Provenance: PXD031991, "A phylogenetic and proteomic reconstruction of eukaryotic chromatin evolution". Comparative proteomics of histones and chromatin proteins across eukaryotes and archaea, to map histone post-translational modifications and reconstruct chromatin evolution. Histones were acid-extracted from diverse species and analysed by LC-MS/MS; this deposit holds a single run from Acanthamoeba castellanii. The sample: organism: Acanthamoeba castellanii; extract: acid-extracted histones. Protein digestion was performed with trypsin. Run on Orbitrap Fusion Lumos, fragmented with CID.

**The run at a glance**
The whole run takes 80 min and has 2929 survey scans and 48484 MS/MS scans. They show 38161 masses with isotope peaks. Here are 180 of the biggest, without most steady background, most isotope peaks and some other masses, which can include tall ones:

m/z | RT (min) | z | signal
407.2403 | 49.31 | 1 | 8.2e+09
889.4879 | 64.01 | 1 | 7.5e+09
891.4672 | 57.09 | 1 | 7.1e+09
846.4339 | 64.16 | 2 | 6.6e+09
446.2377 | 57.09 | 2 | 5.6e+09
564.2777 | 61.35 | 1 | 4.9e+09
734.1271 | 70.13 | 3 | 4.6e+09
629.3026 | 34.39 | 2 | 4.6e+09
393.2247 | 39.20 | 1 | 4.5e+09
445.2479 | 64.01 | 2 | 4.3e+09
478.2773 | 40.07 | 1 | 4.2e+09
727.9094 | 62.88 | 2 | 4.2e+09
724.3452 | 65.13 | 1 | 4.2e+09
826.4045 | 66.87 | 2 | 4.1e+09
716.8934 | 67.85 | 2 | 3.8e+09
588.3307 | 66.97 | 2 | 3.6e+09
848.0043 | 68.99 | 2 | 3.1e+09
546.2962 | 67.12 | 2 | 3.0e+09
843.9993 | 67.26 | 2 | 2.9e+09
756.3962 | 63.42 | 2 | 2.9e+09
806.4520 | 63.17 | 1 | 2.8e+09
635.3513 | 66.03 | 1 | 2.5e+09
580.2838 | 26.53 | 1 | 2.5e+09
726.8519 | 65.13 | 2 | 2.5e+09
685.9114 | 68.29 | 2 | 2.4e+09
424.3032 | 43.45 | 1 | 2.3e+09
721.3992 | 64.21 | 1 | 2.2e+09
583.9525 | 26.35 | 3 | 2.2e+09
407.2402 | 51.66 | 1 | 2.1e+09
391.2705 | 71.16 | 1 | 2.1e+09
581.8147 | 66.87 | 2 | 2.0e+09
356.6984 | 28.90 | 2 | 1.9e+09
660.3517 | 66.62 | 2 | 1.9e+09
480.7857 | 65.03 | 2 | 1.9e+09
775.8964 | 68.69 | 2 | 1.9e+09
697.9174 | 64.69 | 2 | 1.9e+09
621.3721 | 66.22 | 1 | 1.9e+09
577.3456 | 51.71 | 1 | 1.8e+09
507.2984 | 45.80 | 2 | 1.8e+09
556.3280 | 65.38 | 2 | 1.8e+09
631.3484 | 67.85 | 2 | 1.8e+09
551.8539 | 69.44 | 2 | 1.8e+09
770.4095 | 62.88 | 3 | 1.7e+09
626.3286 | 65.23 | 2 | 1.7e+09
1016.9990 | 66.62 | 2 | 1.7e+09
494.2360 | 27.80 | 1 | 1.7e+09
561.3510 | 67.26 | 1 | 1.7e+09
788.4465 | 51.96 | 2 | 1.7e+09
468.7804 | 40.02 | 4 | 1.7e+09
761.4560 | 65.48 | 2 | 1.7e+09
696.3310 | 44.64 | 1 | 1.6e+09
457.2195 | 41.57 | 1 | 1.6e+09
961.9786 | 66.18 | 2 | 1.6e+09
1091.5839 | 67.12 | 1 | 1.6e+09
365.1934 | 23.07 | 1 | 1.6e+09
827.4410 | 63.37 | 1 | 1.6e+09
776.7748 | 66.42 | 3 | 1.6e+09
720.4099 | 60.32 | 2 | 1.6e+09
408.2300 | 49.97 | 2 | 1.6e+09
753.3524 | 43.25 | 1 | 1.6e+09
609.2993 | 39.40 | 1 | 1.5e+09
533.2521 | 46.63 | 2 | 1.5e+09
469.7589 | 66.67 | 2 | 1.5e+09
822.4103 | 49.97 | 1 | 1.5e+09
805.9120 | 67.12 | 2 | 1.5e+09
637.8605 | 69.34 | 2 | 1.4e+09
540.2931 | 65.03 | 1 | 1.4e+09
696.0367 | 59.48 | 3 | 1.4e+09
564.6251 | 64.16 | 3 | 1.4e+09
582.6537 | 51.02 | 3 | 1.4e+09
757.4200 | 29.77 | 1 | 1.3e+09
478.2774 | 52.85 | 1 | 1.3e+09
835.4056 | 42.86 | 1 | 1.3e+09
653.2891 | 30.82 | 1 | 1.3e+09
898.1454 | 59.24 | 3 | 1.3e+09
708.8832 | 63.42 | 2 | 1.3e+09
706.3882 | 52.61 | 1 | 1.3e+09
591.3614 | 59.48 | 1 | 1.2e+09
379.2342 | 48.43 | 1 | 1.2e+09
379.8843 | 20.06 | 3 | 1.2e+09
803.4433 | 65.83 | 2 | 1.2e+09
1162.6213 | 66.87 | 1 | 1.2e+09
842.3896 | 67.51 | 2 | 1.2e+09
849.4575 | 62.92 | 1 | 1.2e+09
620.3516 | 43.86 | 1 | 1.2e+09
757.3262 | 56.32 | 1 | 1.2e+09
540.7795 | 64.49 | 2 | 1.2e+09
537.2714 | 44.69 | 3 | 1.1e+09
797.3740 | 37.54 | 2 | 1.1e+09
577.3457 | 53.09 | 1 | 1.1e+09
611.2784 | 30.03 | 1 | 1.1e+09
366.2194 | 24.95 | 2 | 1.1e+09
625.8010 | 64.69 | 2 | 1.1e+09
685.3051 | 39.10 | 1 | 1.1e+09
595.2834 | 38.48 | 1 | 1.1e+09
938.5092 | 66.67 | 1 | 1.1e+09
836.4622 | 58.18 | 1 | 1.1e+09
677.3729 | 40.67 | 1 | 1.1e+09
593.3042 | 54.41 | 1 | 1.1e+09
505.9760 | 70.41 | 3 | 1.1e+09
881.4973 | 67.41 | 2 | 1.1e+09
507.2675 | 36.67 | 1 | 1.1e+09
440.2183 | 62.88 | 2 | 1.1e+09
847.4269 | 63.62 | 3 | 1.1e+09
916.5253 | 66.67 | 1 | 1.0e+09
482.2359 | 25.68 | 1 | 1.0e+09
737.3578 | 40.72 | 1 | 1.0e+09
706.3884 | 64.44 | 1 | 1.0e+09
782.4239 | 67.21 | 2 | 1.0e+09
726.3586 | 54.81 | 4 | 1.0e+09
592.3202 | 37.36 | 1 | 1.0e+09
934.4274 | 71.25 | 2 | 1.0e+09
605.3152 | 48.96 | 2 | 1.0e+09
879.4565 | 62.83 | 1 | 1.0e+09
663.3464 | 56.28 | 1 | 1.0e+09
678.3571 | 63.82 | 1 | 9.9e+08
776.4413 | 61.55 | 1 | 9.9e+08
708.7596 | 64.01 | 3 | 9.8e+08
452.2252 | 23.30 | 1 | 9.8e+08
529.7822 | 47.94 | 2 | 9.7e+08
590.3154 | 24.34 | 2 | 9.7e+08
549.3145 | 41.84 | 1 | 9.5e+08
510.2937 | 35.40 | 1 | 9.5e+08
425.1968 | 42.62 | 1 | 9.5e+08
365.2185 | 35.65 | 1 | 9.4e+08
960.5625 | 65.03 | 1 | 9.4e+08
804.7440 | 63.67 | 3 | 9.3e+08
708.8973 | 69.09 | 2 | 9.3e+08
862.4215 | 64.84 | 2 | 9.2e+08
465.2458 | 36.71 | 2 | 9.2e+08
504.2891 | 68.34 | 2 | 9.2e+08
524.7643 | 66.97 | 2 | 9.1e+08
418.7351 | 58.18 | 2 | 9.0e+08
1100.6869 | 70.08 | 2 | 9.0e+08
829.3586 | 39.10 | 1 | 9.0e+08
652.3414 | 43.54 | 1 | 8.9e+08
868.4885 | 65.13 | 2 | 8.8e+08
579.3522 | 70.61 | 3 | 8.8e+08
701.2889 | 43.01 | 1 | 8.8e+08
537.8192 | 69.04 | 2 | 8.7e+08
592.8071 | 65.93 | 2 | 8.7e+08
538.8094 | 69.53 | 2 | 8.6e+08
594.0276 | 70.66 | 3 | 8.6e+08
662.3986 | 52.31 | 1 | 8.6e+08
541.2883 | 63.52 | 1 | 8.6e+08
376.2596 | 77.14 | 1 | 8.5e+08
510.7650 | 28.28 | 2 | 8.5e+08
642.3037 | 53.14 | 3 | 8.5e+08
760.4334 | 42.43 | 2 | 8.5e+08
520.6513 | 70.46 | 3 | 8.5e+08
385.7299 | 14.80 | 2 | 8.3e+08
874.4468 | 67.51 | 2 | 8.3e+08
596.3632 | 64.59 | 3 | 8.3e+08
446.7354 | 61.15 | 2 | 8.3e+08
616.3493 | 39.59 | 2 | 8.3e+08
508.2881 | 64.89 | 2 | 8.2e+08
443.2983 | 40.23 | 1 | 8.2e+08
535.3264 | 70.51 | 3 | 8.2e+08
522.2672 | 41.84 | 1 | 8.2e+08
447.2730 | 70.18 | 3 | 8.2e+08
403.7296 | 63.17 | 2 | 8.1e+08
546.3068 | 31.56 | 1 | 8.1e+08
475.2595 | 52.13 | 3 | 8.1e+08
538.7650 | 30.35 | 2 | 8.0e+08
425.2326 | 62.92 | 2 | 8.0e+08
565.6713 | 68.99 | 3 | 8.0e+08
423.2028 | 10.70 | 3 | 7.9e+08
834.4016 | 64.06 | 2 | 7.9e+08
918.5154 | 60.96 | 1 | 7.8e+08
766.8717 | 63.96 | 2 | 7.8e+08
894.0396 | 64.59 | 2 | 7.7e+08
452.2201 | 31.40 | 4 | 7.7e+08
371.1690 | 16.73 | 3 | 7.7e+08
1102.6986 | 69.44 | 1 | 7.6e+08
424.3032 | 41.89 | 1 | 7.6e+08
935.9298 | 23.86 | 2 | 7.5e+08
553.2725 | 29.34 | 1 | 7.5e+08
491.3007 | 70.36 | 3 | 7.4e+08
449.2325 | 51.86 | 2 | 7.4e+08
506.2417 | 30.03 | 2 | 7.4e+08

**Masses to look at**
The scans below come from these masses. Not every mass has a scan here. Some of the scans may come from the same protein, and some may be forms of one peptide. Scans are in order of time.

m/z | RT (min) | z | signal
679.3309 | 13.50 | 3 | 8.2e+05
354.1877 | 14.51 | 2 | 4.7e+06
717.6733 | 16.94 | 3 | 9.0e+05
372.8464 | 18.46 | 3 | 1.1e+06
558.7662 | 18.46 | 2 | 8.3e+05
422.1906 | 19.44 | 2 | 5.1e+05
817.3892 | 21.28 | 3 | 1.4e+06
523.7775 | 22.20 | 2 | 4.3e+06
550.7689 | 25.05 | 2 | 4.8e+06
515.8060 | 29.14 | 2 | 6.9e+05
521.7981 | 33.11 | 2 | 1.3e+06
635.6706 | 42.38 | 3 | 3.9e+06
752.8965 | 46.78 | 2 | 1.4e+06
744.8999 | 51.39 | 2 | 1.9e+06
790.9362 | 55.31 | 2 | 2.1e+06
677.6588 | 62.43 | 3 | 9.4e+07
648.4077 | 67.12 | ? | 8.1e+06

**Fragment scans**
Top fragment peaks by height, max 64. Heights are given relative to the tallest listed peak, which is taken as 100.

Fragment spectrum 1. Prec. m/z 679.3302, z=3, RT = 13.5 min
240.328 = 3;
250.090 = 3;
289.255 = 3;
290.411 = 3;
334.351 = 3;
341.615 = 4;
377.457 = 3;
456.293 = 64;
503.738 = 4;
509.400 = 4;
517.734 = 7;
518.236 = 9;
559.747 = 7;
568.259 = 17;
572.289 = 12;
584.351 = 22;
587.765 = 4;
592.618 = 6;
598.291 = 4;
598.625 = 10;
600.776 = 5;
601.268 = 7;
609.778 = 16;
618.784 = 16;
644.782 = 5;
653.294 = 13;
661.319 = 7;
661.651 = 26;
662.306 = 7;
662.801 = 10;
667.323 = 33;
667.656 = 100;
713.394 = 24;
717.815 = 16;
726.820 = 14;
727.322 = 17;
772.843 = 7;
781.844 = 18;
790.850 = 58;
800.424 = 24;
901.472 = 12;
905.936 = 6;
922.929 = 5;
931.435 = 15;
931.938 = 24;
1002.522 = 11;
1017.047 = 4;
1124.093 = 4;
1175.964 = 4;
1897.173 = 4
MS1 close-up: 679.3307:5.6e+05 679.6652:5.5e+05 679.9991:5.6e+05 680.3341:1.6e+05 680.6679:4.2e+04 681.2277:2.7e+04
Best hit: QPHEAAQGSGATTSEQPK(prop)R (40%)
Protein: Uncharacterized protein (NVIE_020250, A0A060HT01, Nitrososphaera viennensis), if the peptide is right
Fragment ions:
456.29: y3
517.73: b11++
518.24: b11++ isotope
559.75: b12-NH3++
568.26: b12++
584.35: y4
609.78: b13-H2O++
618.78: b13++
653.29: b14-H2O++
662.31: b14++
713.39: y5
717.82: b15-H2O++
726.82: b15++
727.32: b15++ isotope
781.84: b16-H2O++
790.85: b16++
800.42: y6
901.47: y7
905.94: y17++
922.93: b18-NH3++
931.44: b18++
931.94: b18++ isotope
1002.52: y8

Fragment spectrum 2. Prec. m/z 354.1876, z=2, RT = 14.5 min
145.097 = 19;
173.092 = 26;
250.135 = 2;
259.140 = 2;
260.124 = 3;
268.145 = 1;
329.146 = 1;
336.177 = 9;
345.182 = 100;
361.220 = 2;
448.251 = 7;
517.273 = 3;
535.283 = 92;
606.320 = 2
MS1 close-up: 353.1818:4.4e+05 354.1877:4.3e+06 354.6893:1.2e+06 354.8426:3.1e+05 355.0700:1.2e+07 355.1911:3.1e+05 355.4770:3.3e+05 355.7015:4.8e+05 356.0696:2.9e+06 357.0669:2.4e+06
Best hit: TASSSVR (95%)
Protein: C2H2-type domain-containing protein (NVIE_005790, A0A060HMI3, Nitrososphaera viennensis)
Fragment ions:
145.10: a2
173.09: b2
259.14: y5-H2O++
260.12: b3
268.15: y5++
329.15: b4-H2O
345.18: prec-H2O++
361.22: y3
448.25: y4
517.27: y5-H2O
535.28: y5
606.32: y6

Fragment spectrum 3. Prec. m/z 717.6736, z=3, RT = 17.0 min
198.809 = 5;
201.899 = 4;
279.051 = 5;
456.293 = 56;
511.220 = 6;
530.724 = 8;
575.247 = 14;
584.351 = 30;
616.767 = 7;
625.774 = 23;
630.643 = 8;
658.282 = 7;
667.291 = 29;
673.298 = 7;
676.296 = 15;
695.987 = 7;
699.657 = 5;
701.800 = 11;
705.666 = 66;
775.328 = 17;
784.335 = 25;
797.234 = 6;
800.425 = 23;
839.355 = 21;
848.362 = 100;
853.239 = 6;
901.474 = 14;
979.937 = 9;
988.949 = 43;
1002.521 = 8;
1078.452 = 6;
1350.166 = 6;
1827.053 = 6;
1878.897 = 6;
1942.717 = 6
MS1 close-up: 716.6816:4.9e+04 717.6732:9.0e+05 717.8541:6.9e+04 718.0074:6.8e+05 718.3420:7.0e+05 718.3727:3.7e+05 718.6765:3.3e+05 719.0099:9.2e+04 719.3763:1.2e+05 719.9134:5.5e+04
Best hit: DQPHEAAQGSGATTSEQPK(prop)R (40%)
Protein: Uncharacterized protein (NVIE_020250, A0A060HT01, Nitrososphaera viennensis), if the peptide is right
Fragment ions:
456.29: y3
511.22: b10++
530.72: b11-H2O++
575.25: b12++
584.35: y4
616.77: b13-H2O++
625.77: b13++
667.29: b14-H2O++
676.30: b14++
775.33: b16-H2O++
784.34: b16++
800.43: y6
839.36: b17-H2O++
848.36: b17++
901.47: y7
979.94: b19-H2O++
988.95: b19++
1002.52: y8
1078.45: b11

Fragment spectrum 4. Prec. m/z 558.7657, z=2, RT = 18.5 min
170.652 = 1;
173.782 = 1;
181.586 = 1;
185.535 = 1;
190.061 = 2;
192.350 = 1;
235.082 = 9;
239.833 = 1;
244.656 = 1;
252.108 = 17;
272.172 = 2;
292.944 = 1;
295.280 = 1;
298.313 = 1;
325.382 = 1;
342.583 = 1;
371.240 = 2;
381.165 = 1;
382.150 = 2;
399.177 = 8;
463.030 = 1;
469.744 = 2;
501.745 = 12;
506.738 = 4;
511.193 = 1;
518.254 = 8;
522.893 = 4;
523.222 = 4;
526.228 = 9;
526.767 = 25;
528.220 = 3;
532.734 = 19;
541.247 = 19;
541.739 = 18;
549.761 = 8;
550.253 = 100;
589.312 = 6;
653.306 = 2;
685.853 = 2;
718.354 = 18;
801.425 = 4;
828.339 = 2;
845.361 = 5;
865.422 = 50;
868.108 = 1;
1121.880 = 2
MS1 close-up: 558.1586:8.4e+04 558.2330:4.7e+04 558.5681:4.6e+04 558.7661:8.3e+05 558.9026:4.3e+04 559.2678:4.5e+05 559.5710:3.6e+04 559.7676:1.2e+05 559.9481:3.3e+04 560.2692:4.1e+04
Best hit: NHFEAM(ox)VPR (99%)
Protein: Ferritin, Dps family protein (dps3, A0A060HM71, Nitrososphaera viennensis)
Fragment ions:
235.08: b2-NH3
252.11: b2
272.17: y2
371.24: y3
381.17: b3-H2O
382.15: b3-NH3
399.18: b3
469.74: y8-CH4SO++
501.75: y8++
511.19: b4-NH3
526.77: prec-CH4SO++
528.22: b4
549.76: prec-H2O++
550.25: prec-NH3++
589.31: y5
718.35: y6
801.43: y7-CH4SO
828.34: b7-NH3
845.36: b7
865.42: y7

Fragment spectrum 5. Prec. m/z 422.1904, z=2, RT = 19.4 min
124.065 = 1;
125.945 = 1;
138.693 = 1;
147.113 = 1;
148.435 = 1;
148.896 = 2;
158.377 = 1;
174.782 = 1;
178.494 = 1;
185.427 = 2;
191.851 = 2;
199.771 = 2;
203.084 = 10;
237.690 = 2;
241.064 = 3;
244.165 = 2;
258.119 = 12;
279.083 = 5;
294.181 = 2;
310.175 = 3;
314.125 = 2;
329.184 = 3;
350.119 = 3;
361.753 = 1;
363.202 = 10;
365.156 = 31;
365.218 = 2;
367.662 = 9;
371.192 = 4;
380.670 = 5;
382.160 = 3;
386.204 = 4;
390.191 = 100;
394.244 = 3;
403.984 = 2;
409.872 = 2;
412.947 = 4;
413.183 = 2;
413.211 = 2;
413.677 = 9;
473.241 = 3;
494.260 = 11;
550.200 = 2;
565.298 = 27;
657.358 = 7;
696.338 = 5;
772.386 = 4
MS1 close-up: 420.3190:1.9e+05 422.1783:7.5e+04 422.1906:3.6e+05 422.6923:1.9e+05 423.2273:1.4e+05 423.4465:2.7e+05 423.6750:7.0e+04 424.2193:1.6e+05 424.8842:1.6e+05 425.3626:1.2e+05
Best hit: M(ox)MAEAFK (98%)
Protein: Heat shock protein Hsp20 (hsp20-4, A0A060HNB5, Nitrososphaera viennensis)
Fragment ions:
147.11: y1
279.08: b2
294.18: y2
350.12: b3
365.22: y3
390.19: prec-CH4SO++
413.18: prec-H2O++
413.68: prec-NH3++
494.26: y4
550.20: b5
565.30: y5
696.34: y6

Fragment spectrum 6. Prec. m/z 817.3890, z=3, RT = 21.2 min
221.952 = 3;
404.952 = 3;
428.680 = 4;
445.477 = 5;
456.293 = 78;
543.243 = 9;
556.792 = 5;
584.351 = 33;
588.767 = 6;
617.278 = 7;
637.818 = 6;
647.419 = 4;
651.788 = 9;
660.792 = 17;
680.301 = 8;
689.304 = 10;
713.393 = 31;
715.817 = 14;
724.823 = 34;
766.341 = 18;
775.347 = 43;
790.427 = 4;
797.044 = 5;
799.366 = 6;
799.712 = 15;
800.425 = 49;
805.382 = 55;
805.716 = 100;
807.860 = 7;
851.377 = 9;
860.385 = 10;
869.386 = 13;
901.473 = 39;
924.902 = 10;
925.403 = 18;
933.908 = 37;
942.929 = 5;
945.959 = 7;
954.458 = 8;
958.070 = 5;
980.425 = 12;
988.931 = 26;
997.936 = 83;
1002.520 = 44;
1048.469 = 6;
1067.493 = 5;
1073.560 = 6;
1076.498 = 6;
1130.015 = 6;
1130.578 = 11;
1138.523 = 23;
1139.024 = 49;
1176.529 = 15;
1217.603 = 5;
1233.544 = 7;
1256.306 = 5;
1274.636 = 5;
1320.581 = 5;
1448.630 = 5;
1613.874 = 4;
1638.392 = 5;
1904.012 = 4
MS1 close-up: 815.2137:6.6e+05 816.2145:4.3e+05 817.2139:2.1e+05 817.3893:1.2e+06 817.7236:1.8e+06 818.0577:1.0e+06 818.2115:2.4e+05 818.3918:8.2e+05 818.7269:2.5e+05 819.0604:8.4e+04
Best hit: (prop)-KDDQPHEAAQGSGATTSEQPK(prop)R (80%)
Protein: Uncharacterized protein (NVIE_020250, A0A060HT01, Nitrososphaera viennensis), if the peptide is right
Fragment ions:
456.29: y3
543.24: b4
556.79: y10-H2O++
584.35: y4
588.77: b10++
617.28: b11++
637.82: y12++
651.79: b12-H2O++
660.79: b12++
680.30: b13-H2O++
689.30: b13++
713.39: y5
715.82: b14-H2O++
724.82: b14++
766.34: b15-H2O++
775.35: b15++
800.43: y6
860.39: b17-H2O++
869.39: b17++
901.47: y7
924.90: b18-H2O++
925.40: b18-NH3++
933.91: b18++
954.46: y18++
988.93: b19-H2O++
997.94: b19++
1002.52: y8
1048.47: b9
1067.49: y20-NH3++
1073.56: y9
1130.02: b21-NH3++
1130.58: y10
1138.52: b21++
1139.02: b21++ isotope
1176.53: b10
1217.60: y11
1233.54: b11
1274.64: y12
1320.58: b12
1448.63: b14

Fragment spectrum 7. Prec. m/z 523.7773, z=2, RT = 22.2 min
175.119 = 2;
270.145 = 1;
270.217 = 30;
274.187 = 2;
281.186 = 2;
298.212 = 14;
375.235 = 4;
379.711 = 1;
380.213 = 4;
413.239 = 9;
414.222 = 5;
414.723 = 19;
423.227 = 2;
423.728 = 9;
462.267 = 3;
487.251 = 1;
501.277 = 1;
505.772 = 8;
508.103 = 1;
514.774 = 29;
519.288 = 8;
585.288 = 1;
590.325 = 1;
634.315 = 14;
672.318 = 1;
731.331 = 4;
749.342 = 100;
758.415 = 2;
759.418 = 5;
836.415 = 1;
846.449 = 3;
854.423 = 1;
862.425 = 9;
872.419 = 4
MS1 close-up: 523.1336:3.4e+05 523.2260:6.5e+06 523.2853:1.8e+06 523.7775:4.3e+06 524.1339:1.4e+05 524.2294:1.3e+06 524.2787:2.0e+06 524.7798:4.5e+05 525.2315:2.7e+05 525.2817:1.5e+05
Best hit: K(prop)LDDGSTVR (75%); else (prop)-KLDDGSTVR (10%)
The doubt is over which residue is modified.
Protein: Heat shock protein Hsp20 (hsp20-4, A0A060HNB5, Nitrososphaera viennensis)
Fragment ions for the leading candidate:
175.12: y1
270.22: a2
274.19: y2
281.19: b2-NH3
298.21: b2
375.24: y3
413.24: b3
462.27: y4
501.28: y5-H2O
514.77: prec-H2O++
519.29: y5
585.29: b5
634.32: y6
672.32: b6
731.33: y7-H2O
749.34: y7
854.42: b8-H2O
862.43: y8

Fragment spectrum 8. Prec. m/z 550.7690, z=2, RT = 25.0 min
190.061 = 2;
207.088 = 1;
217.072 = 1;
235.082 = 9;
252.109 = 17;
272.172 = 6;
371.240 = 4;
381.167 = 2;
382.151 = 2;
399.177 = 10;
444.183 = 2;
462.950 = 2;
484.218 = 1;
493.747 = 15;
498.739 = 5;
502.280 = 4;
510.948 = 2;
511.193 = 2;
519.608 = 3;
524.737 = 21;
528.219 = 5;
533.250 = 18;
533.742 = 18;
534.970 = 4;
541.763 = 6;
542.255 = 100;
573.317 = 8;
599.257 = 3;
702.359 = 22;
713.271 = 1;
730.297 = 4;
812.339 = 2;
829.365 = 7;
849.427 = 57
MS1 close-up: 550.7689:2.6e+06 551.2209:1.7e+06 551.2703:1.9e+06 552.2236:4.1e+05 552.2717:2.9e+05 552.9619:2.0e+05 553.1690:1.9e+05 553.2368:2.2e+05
Compared with scan 4, the neutral mass is about 15.99 Da lighter. Recurring here: scan 4's b2, b3, b4, y2 and y3. Moved by the same mass, divided by the ion's charge: that scan's b7 to 829.37, y5 to 573.32, y6 to 702.36, y7 to 849.43, y8++ to 493.75.
Best hit: NHFEAMVPR (99%)
Protein: Ferritin, Dps family protein (dps3, A0A060HM71, Nitrososphaera viennensis)
Fragment ions:
235.08: b2-NH3
252.11: b2
272.17: y2
371.24: y3
381.17: b3-H2O
382.15: b3-NH3
399.18: b3
493.75: y8++
502.28: y4
511.19: b4-NH3
528.22: b4
541.76: prec-H2O++
542.26: prec-NH3++
573.32: y5
599.26: b5
702.36: y6
713.27: b6-NH3
730.30: b6
812.34: b7-NH3
829.37: b7
849.43: y7

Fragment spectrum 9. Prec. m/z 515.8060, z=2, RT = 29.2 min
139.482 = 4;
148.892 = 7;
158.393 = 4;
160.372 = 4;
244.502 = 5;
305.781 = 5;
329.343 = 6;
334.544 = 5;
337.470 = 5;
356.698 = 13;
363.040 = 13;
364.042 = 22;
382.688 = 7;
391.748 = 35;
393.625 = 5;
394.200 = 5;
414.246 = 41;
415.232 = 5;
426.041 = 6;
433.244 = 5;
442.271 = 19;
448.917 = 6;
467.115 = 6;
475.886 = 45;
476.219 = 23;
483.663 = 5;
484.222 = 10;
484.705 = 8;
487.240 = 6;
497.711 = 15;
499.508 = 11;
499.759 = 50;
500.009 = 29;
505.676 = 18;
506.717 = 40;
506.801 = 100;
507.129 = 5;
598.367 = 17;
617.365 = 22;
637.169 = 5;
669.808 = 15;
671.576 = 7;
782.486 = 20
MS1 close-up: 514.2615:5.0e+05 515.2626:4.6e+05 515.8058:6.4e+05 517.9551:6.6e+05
Best hit: FTK(prop)K(prop)PAAR (90%)
Protein: DNA-directed RNA polymerase subunit Rpo6 (rpoK, A0A060HNC6, Nitrososphaera viennensis)
Fragment ions:
391.75: y6++
414.25: y4
415.23: b3-H2O
433.24: b3
442.27: y7++
506.80: prec-H2O++
598.37: y5
617.37: b4
782.49: y6

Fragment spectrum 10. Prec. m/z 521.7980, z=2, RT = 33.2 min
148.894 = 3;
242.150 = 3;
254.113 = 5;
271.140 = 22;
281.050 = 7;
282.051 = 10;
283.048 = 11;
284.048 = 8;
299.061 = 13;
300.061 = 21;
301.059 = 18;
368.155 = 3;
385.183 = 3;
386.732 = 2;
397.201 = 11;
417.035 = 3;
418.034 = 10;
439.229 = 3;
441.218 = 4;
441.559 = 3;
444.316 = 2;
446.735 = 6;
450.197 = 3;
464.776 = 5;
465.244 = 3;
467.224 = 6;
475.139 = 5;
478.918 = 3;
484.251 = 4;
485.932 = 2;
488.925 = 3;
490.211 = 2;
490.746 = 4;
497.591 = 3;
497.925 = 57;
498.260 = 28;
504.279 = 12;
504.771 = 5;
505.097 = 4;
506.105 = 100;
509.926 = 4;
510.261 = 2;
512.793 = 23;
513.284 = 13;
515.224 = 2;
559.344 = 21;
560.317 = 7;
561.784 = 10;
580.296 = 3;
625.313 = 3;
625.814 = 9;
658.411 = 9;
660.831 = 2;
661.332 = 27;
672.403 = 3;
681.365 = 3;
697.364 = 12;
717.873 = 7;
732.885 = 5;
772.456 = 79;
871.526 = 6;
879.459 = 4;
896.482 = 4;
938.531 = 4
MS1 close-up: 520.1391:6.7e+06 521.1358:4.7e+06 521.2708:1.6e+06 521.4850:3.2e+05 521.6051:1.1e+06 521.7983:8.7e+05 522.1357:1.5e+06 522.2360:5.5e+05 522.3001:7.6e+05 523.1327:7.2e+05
Best hit: NGVNVDK(prop)LK (70%); else NGVNVDKLK(prop) (5%)
The doubt is over which residue is modified.
Protein: Ferritin, Dps family protein (dps3, A0A060HM71, Nitrososphaera viennensis), if the peptide is right
Fragment ions for the leading candidate:
254.11: b3-NH3
271.14: b3
368.16: b4-NH3
385.18: b4
386.73: y6++
444.32: y3
464.78: y8++
467.22: b5-NH3
484.25: b5
512.79: prec-H2O++
513.28: prec-NH3++
559.34: y4
658.41: y5
772.46: y6
871.53: y7
879.46: b8-NH3
896.48: b8

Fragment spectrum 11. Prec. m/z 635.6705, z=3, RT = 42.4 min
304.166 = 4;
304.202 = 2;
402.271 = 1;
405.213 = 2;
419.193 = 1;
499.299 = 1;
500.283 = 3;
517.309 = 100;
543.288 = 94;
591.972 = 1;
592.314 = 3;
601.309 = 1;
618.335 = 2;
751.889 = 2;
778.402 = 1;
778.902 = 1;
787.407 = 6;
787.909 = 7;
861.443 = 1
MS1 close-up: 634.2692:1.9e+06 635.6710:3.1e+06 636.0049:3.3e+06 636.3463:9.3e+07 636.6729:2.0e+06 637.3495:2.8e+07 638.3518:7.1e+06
Best hit: K(prop)FAGQSPHTGAQGSLIHL (35%)
Protein: Ferritin, Dps family protein (dps3, A0A060HM71, Nitrososphaera viennensis), if the peptide is right
Fragment ions:
304.20: a2
751.89: y15++
778.40: y16-H2O++
778.90: y16-NH3++
787.41: y16++
787.91: y16++ isotope

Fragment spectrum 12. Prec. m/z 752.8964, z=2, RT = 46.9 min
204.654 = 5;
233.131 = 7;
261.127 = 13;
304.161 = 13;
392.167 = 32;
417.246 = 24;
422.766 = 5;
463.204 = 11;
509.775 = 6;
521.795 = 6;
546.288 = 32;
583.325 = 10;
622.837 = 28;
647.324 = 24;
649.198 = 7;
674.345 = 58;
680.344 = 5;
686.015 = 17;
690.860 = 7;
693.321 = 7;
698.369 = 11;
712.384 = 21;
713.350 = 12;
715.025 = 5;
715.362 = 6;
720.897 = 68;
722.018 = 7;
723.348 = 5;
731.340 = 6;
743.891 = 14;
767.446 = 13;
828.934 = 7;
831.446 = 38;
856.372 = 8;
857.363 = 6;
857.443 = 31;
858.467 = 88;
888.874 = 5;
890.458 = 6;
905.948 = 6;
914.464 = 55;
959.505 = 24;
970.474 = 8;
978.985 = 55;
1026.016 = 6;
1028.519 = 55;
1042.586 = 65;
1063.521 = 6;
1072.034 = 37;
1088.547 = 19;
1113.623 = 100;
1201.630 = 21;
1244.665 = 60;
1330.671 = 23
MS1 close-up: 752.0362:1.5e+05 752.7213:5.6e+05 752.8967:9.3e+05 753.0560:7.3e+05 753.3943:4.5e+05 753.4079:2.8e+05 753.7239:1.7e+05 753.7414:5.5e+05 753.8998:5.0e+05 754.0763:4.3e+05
Best hit: M(ox)LMAK(prop)K(prop)QELER (90%)
Protein: Uncharacterized protein (NVIE_020970, A0A060HLJ3, Nitrososphaera viennensis)
Fragment ions:
233.13: a2
261.13: b2
304.16: y2
392.17: b3
417.25: y3
463.20: b4
521.80: y7++
546.29: y4
583.33: b5-CH4SO
622.84: y9++
647.32: b5
674.35: y5
720.90: prec-CH4SO++
743.89: prec-H2O++
767.45: b6-CH4SO
831.45: b6
858.47: y6
959.51: b7
1042.59: y7
1088.55: b8
1113.62: y8
1201.63: b9
1244.67: y9
1330.67: b10

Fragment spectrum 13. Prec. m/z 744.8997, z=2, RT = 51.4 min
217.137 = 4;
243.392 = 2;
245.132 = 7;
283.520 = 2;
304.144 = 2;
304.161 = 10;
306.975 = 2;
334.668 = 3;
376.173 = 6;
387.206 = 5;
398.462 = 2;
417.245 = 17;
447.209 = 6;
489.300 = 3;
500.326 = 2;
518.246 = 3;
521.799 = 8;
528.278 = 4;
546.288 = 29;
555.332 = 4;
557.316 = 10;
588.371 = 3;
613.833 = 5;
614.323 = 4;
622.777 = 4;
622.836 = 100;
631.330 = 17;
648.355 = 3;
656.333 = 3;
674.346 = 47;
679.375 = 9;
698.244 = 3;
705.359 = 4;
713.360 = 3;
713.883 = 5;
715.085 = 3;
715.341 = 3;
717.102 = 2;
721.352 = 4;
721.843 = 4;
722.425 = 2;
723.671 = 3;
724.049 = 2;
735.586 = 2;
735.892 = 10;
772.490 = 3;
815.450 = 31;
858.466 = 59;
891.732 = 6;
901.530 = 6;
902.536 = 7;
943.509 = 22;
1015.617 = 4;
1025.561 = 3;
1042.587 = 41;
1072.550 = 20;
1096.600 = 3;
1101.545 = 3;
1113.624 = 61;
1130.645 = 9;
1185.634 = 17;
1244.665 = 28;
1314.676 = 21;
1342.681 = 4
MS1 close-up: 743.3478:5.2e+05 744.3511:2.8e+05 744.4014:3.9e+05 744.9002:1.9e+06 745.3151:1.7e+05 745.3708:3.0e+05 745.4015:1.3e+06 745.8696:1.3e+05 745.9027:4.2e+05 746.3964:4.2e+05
Against scan 12, the neutral mass is about 15.99 Da lighter. The peaks in common include that scan's y4, y5, y6, y7, y7++, y8, y9 and y9++. Shifted by that mass: scan 12's b2 to 245.13, b3 to 376.17, b4 to 447.21, b5 to 631.33, b6 to 815.45.
Best hit: MLMAK(prop)K(prop)QELER (90%)
Protein: Uncharacterized protein (NVIE_020970, A0A060HLJ3, Nitrososphaera viennensis)
Fragment ions:
217.14: a2
245.13: b2
304.16: y2
376.17: b3
387.21: int MAK(prop)
417.25: y3
447.21: b4
521.80: y7++
528.28: y4-H2O
546.29: y4
557.32: y8++
613.83: y9-H2O++
614.32: y9-NH3++
622.84: y9++
631.33: b5
656.33: y5-H2O
674.35: y5
679.38: y10++
735.89: prec-H2O++
815.45: b6
858.47: y6
943.51: b7
1025.56: y7-NH3
1042.59: y7
1072.55: b8
1096.60: y8-NH3
1113.62: y8
1185.63: b9
1244.67: y9
1314.68: b10

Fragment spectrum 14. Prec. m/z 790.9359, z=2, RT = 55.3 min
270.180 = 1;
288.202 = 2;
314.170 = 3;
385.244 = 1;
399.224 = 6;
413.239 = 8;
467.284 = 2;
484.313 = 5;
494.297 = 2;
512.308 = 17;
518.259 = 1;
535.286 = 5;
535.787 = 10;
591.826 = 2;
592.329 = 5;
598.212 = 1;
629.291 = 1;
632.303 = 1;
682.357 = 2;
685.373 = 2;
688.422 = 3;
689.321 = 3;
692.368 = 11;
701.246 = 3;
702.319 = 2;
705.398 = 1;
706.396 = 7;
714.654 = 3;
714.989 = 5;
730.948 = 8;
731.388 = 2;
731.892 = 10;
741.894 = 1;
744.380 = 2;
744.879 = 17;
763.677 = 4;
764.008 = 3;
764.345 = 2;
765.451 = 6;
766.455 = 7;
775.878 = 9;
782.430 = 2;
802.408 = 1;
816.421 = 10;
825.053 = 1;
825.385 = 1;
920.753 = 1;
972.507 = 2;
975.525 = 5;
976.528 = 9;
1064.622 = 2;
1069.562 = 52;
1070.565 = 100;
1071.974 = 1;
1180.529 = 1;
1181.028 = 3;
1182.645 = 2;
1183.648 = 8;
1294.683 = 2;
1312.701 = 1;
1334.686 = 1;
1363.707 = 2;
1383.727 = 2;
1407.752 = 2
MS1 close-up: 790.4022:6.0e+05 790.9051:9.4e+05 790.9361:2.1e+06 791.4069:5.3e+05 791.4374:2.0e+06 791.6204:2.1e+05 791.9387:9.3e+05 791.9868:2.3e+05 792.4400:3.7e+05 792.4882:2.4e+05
Best hit: VVAELPGVNK(prop)DDLR (90%)
Protein: Heat shock protein Hsp20 (hsp20-4, A0A060HNB5, Nitrososphaera viennensis)
Fragment ions:
270.18: b3
288.20: y2
314.17: int AEL
399.22: b4
413.24: int VAEL
484.31: a5
494.30: b5-H2O
512.31: b5
518.26: y4
535.29: y9++
591.83: y10++
765.45: b8
816.42: y6
972.51: y8
1069.56: y9
1182.65: y10

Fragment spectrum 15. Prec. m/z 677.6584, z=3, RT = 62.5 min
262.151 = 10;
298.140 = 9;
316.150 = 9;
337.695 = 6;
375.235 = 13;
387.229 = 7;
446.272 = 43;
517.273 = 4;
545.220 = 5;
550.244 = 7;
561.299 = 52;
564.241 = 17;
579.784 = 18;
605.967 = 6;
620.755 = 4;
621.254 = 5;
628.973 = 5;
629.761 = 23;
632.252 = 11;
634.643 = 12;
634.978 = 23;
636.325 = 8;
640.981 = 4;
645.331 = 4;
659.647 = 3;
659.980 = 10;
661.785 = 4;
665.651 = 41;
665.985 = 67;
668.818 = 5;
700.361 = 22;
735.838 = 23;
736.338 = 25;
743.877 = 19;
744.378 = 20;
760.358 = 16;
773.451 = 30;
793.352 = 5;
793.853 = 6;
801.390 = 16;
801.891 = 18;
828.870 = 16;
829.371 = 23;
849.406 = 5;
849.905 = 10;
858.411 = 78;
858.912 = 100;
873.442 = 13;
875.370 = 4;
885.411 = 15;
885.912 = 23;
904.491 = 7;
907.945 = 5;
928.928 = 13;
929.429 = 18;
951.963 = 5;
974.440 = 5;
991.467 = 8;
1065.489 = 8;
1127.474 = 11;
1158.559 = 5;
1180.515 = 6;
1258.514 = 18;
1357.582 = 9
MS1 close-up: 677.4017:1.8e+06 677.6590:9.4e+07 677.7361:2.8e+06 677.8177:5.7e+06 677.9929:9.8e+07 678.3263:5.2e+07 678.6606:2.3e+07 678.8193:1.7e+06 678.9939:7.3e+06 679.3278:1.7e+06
Best hit: (ac)-SSVNDSPNHFMVLDAISR (99%)
Protein: Uncharacterized protein (NVIE_020970, A0A060HLJ3, Nitrososphaera viennensis)
Fragment ions:
262.15: y2
298.14: b3-H2O
316.15: b3
337.70: y6++
375.24: y3
387.23: y7++
446.27: y4
517.27: y9-H2O++
545.22: b5
561.30: y5
564.24: b10++
620.76: b11-H2O++
621.25: b11-NH3++
629.76: b11++
632.25: b6
634.64: y17+++
634.98: y17+++ isotope
700.36: y12++
735.84: b13++
736.34: b13++ isotope
743.88: y13++
744.38: y13++ isotope
773.45: y7
793.35: b14++
793.85: b14++ isotope
801.39: y14++
801.89: y14++ isotope
828.87: b15++
829.37: b15++ isotope
849.41: y15-H2O++
849.91: y15-NH3++
858.41: y15++
858.91: y15++ isotope
885.41: b16++
885.91: b16++ isotope
904.49: y8
907.95: y16++
928.93: b17++
929.43: b17++ isotope
1127.47: b10
1258.51: b11
1357.58: b12

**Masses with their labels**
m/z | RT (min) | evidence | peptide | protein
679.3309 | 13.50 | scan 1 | QPHEAAQGSGATTSEQPK(prop)R (only a guess) | Uncharacterized protein (A0A060HT01), if the peptide is right
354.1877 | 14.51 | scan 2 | TASSSVR | C2H2-type domain-containing protein (A0A060HMI3)
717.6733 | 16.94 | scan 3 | DQPHEAAQGSGATTSEQPK(prop)R (only a guess) | Uncharacterized protein (A0A060HT01), if the peptide is right
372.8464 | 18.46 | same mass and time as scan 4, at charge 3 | NHFEAM(ox)VPR | dps3
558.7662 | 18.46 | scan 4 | NHFEAM(ox)VPR | dps3
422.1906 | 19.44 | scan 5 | M(ox)MAEAFK | hsp20-4
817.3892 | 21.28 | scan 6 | (prop)-KDDQPHEAAQGSGATTSEQPK(prop)R (uncertain) | Uncharacterized protein (A0A060HT01), if the peptide is right
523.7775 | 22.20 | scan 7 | K(prop)LDDGSTVR (site uncertain) | hsp20-4
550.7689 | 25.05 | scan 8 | NHFEAMVPR | dps3
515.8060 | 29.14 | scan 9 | FTK(prop)K(prop)PAAR | rpoK
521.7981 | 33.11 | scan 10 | NGVNVDK(prop)LK (uncertain) | dps3, if the peptide is right
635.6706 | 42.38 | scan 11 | K(prop)FAGQSPHTGAQGSLIHL (only a guess) | dps3, if the peptide is right
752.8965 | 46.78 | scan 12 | M(ox)LMAK(prop)K(prop)QELER | Uncharacterized protein (A0A060HLJ3)
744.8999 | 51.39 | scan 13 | MLMAK(prop)K(prop)QELER | Uncharacterized protein (A0A060HLJ3)
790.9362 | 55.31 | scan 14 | VVAELPGVNK(prop)DDLR | hsp20-4
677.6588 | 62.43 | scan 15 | (ac)-SSVNDSPNHFMVLDAISR | Uncharacterized protein (A0A060HLJ3)
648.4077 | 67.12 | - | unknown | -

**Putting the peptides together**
- Scans 5, 7 and 14: 3 peptides of Heat shock protein Hsp20 (hsp20-4, A0A060HNB5, Nitrososphaera viennensis). These scans cover residues 30-36, 51-59 and 118-131 of its 193 residues.
- Scans 12, 13 and 15: 2 peptides of Uncharacterized protein (NVIE_020970, A0A060HLJ3, Nitrososphaera viennensis). These scans cover residues 2-19 and 76-86 of its 190 residues.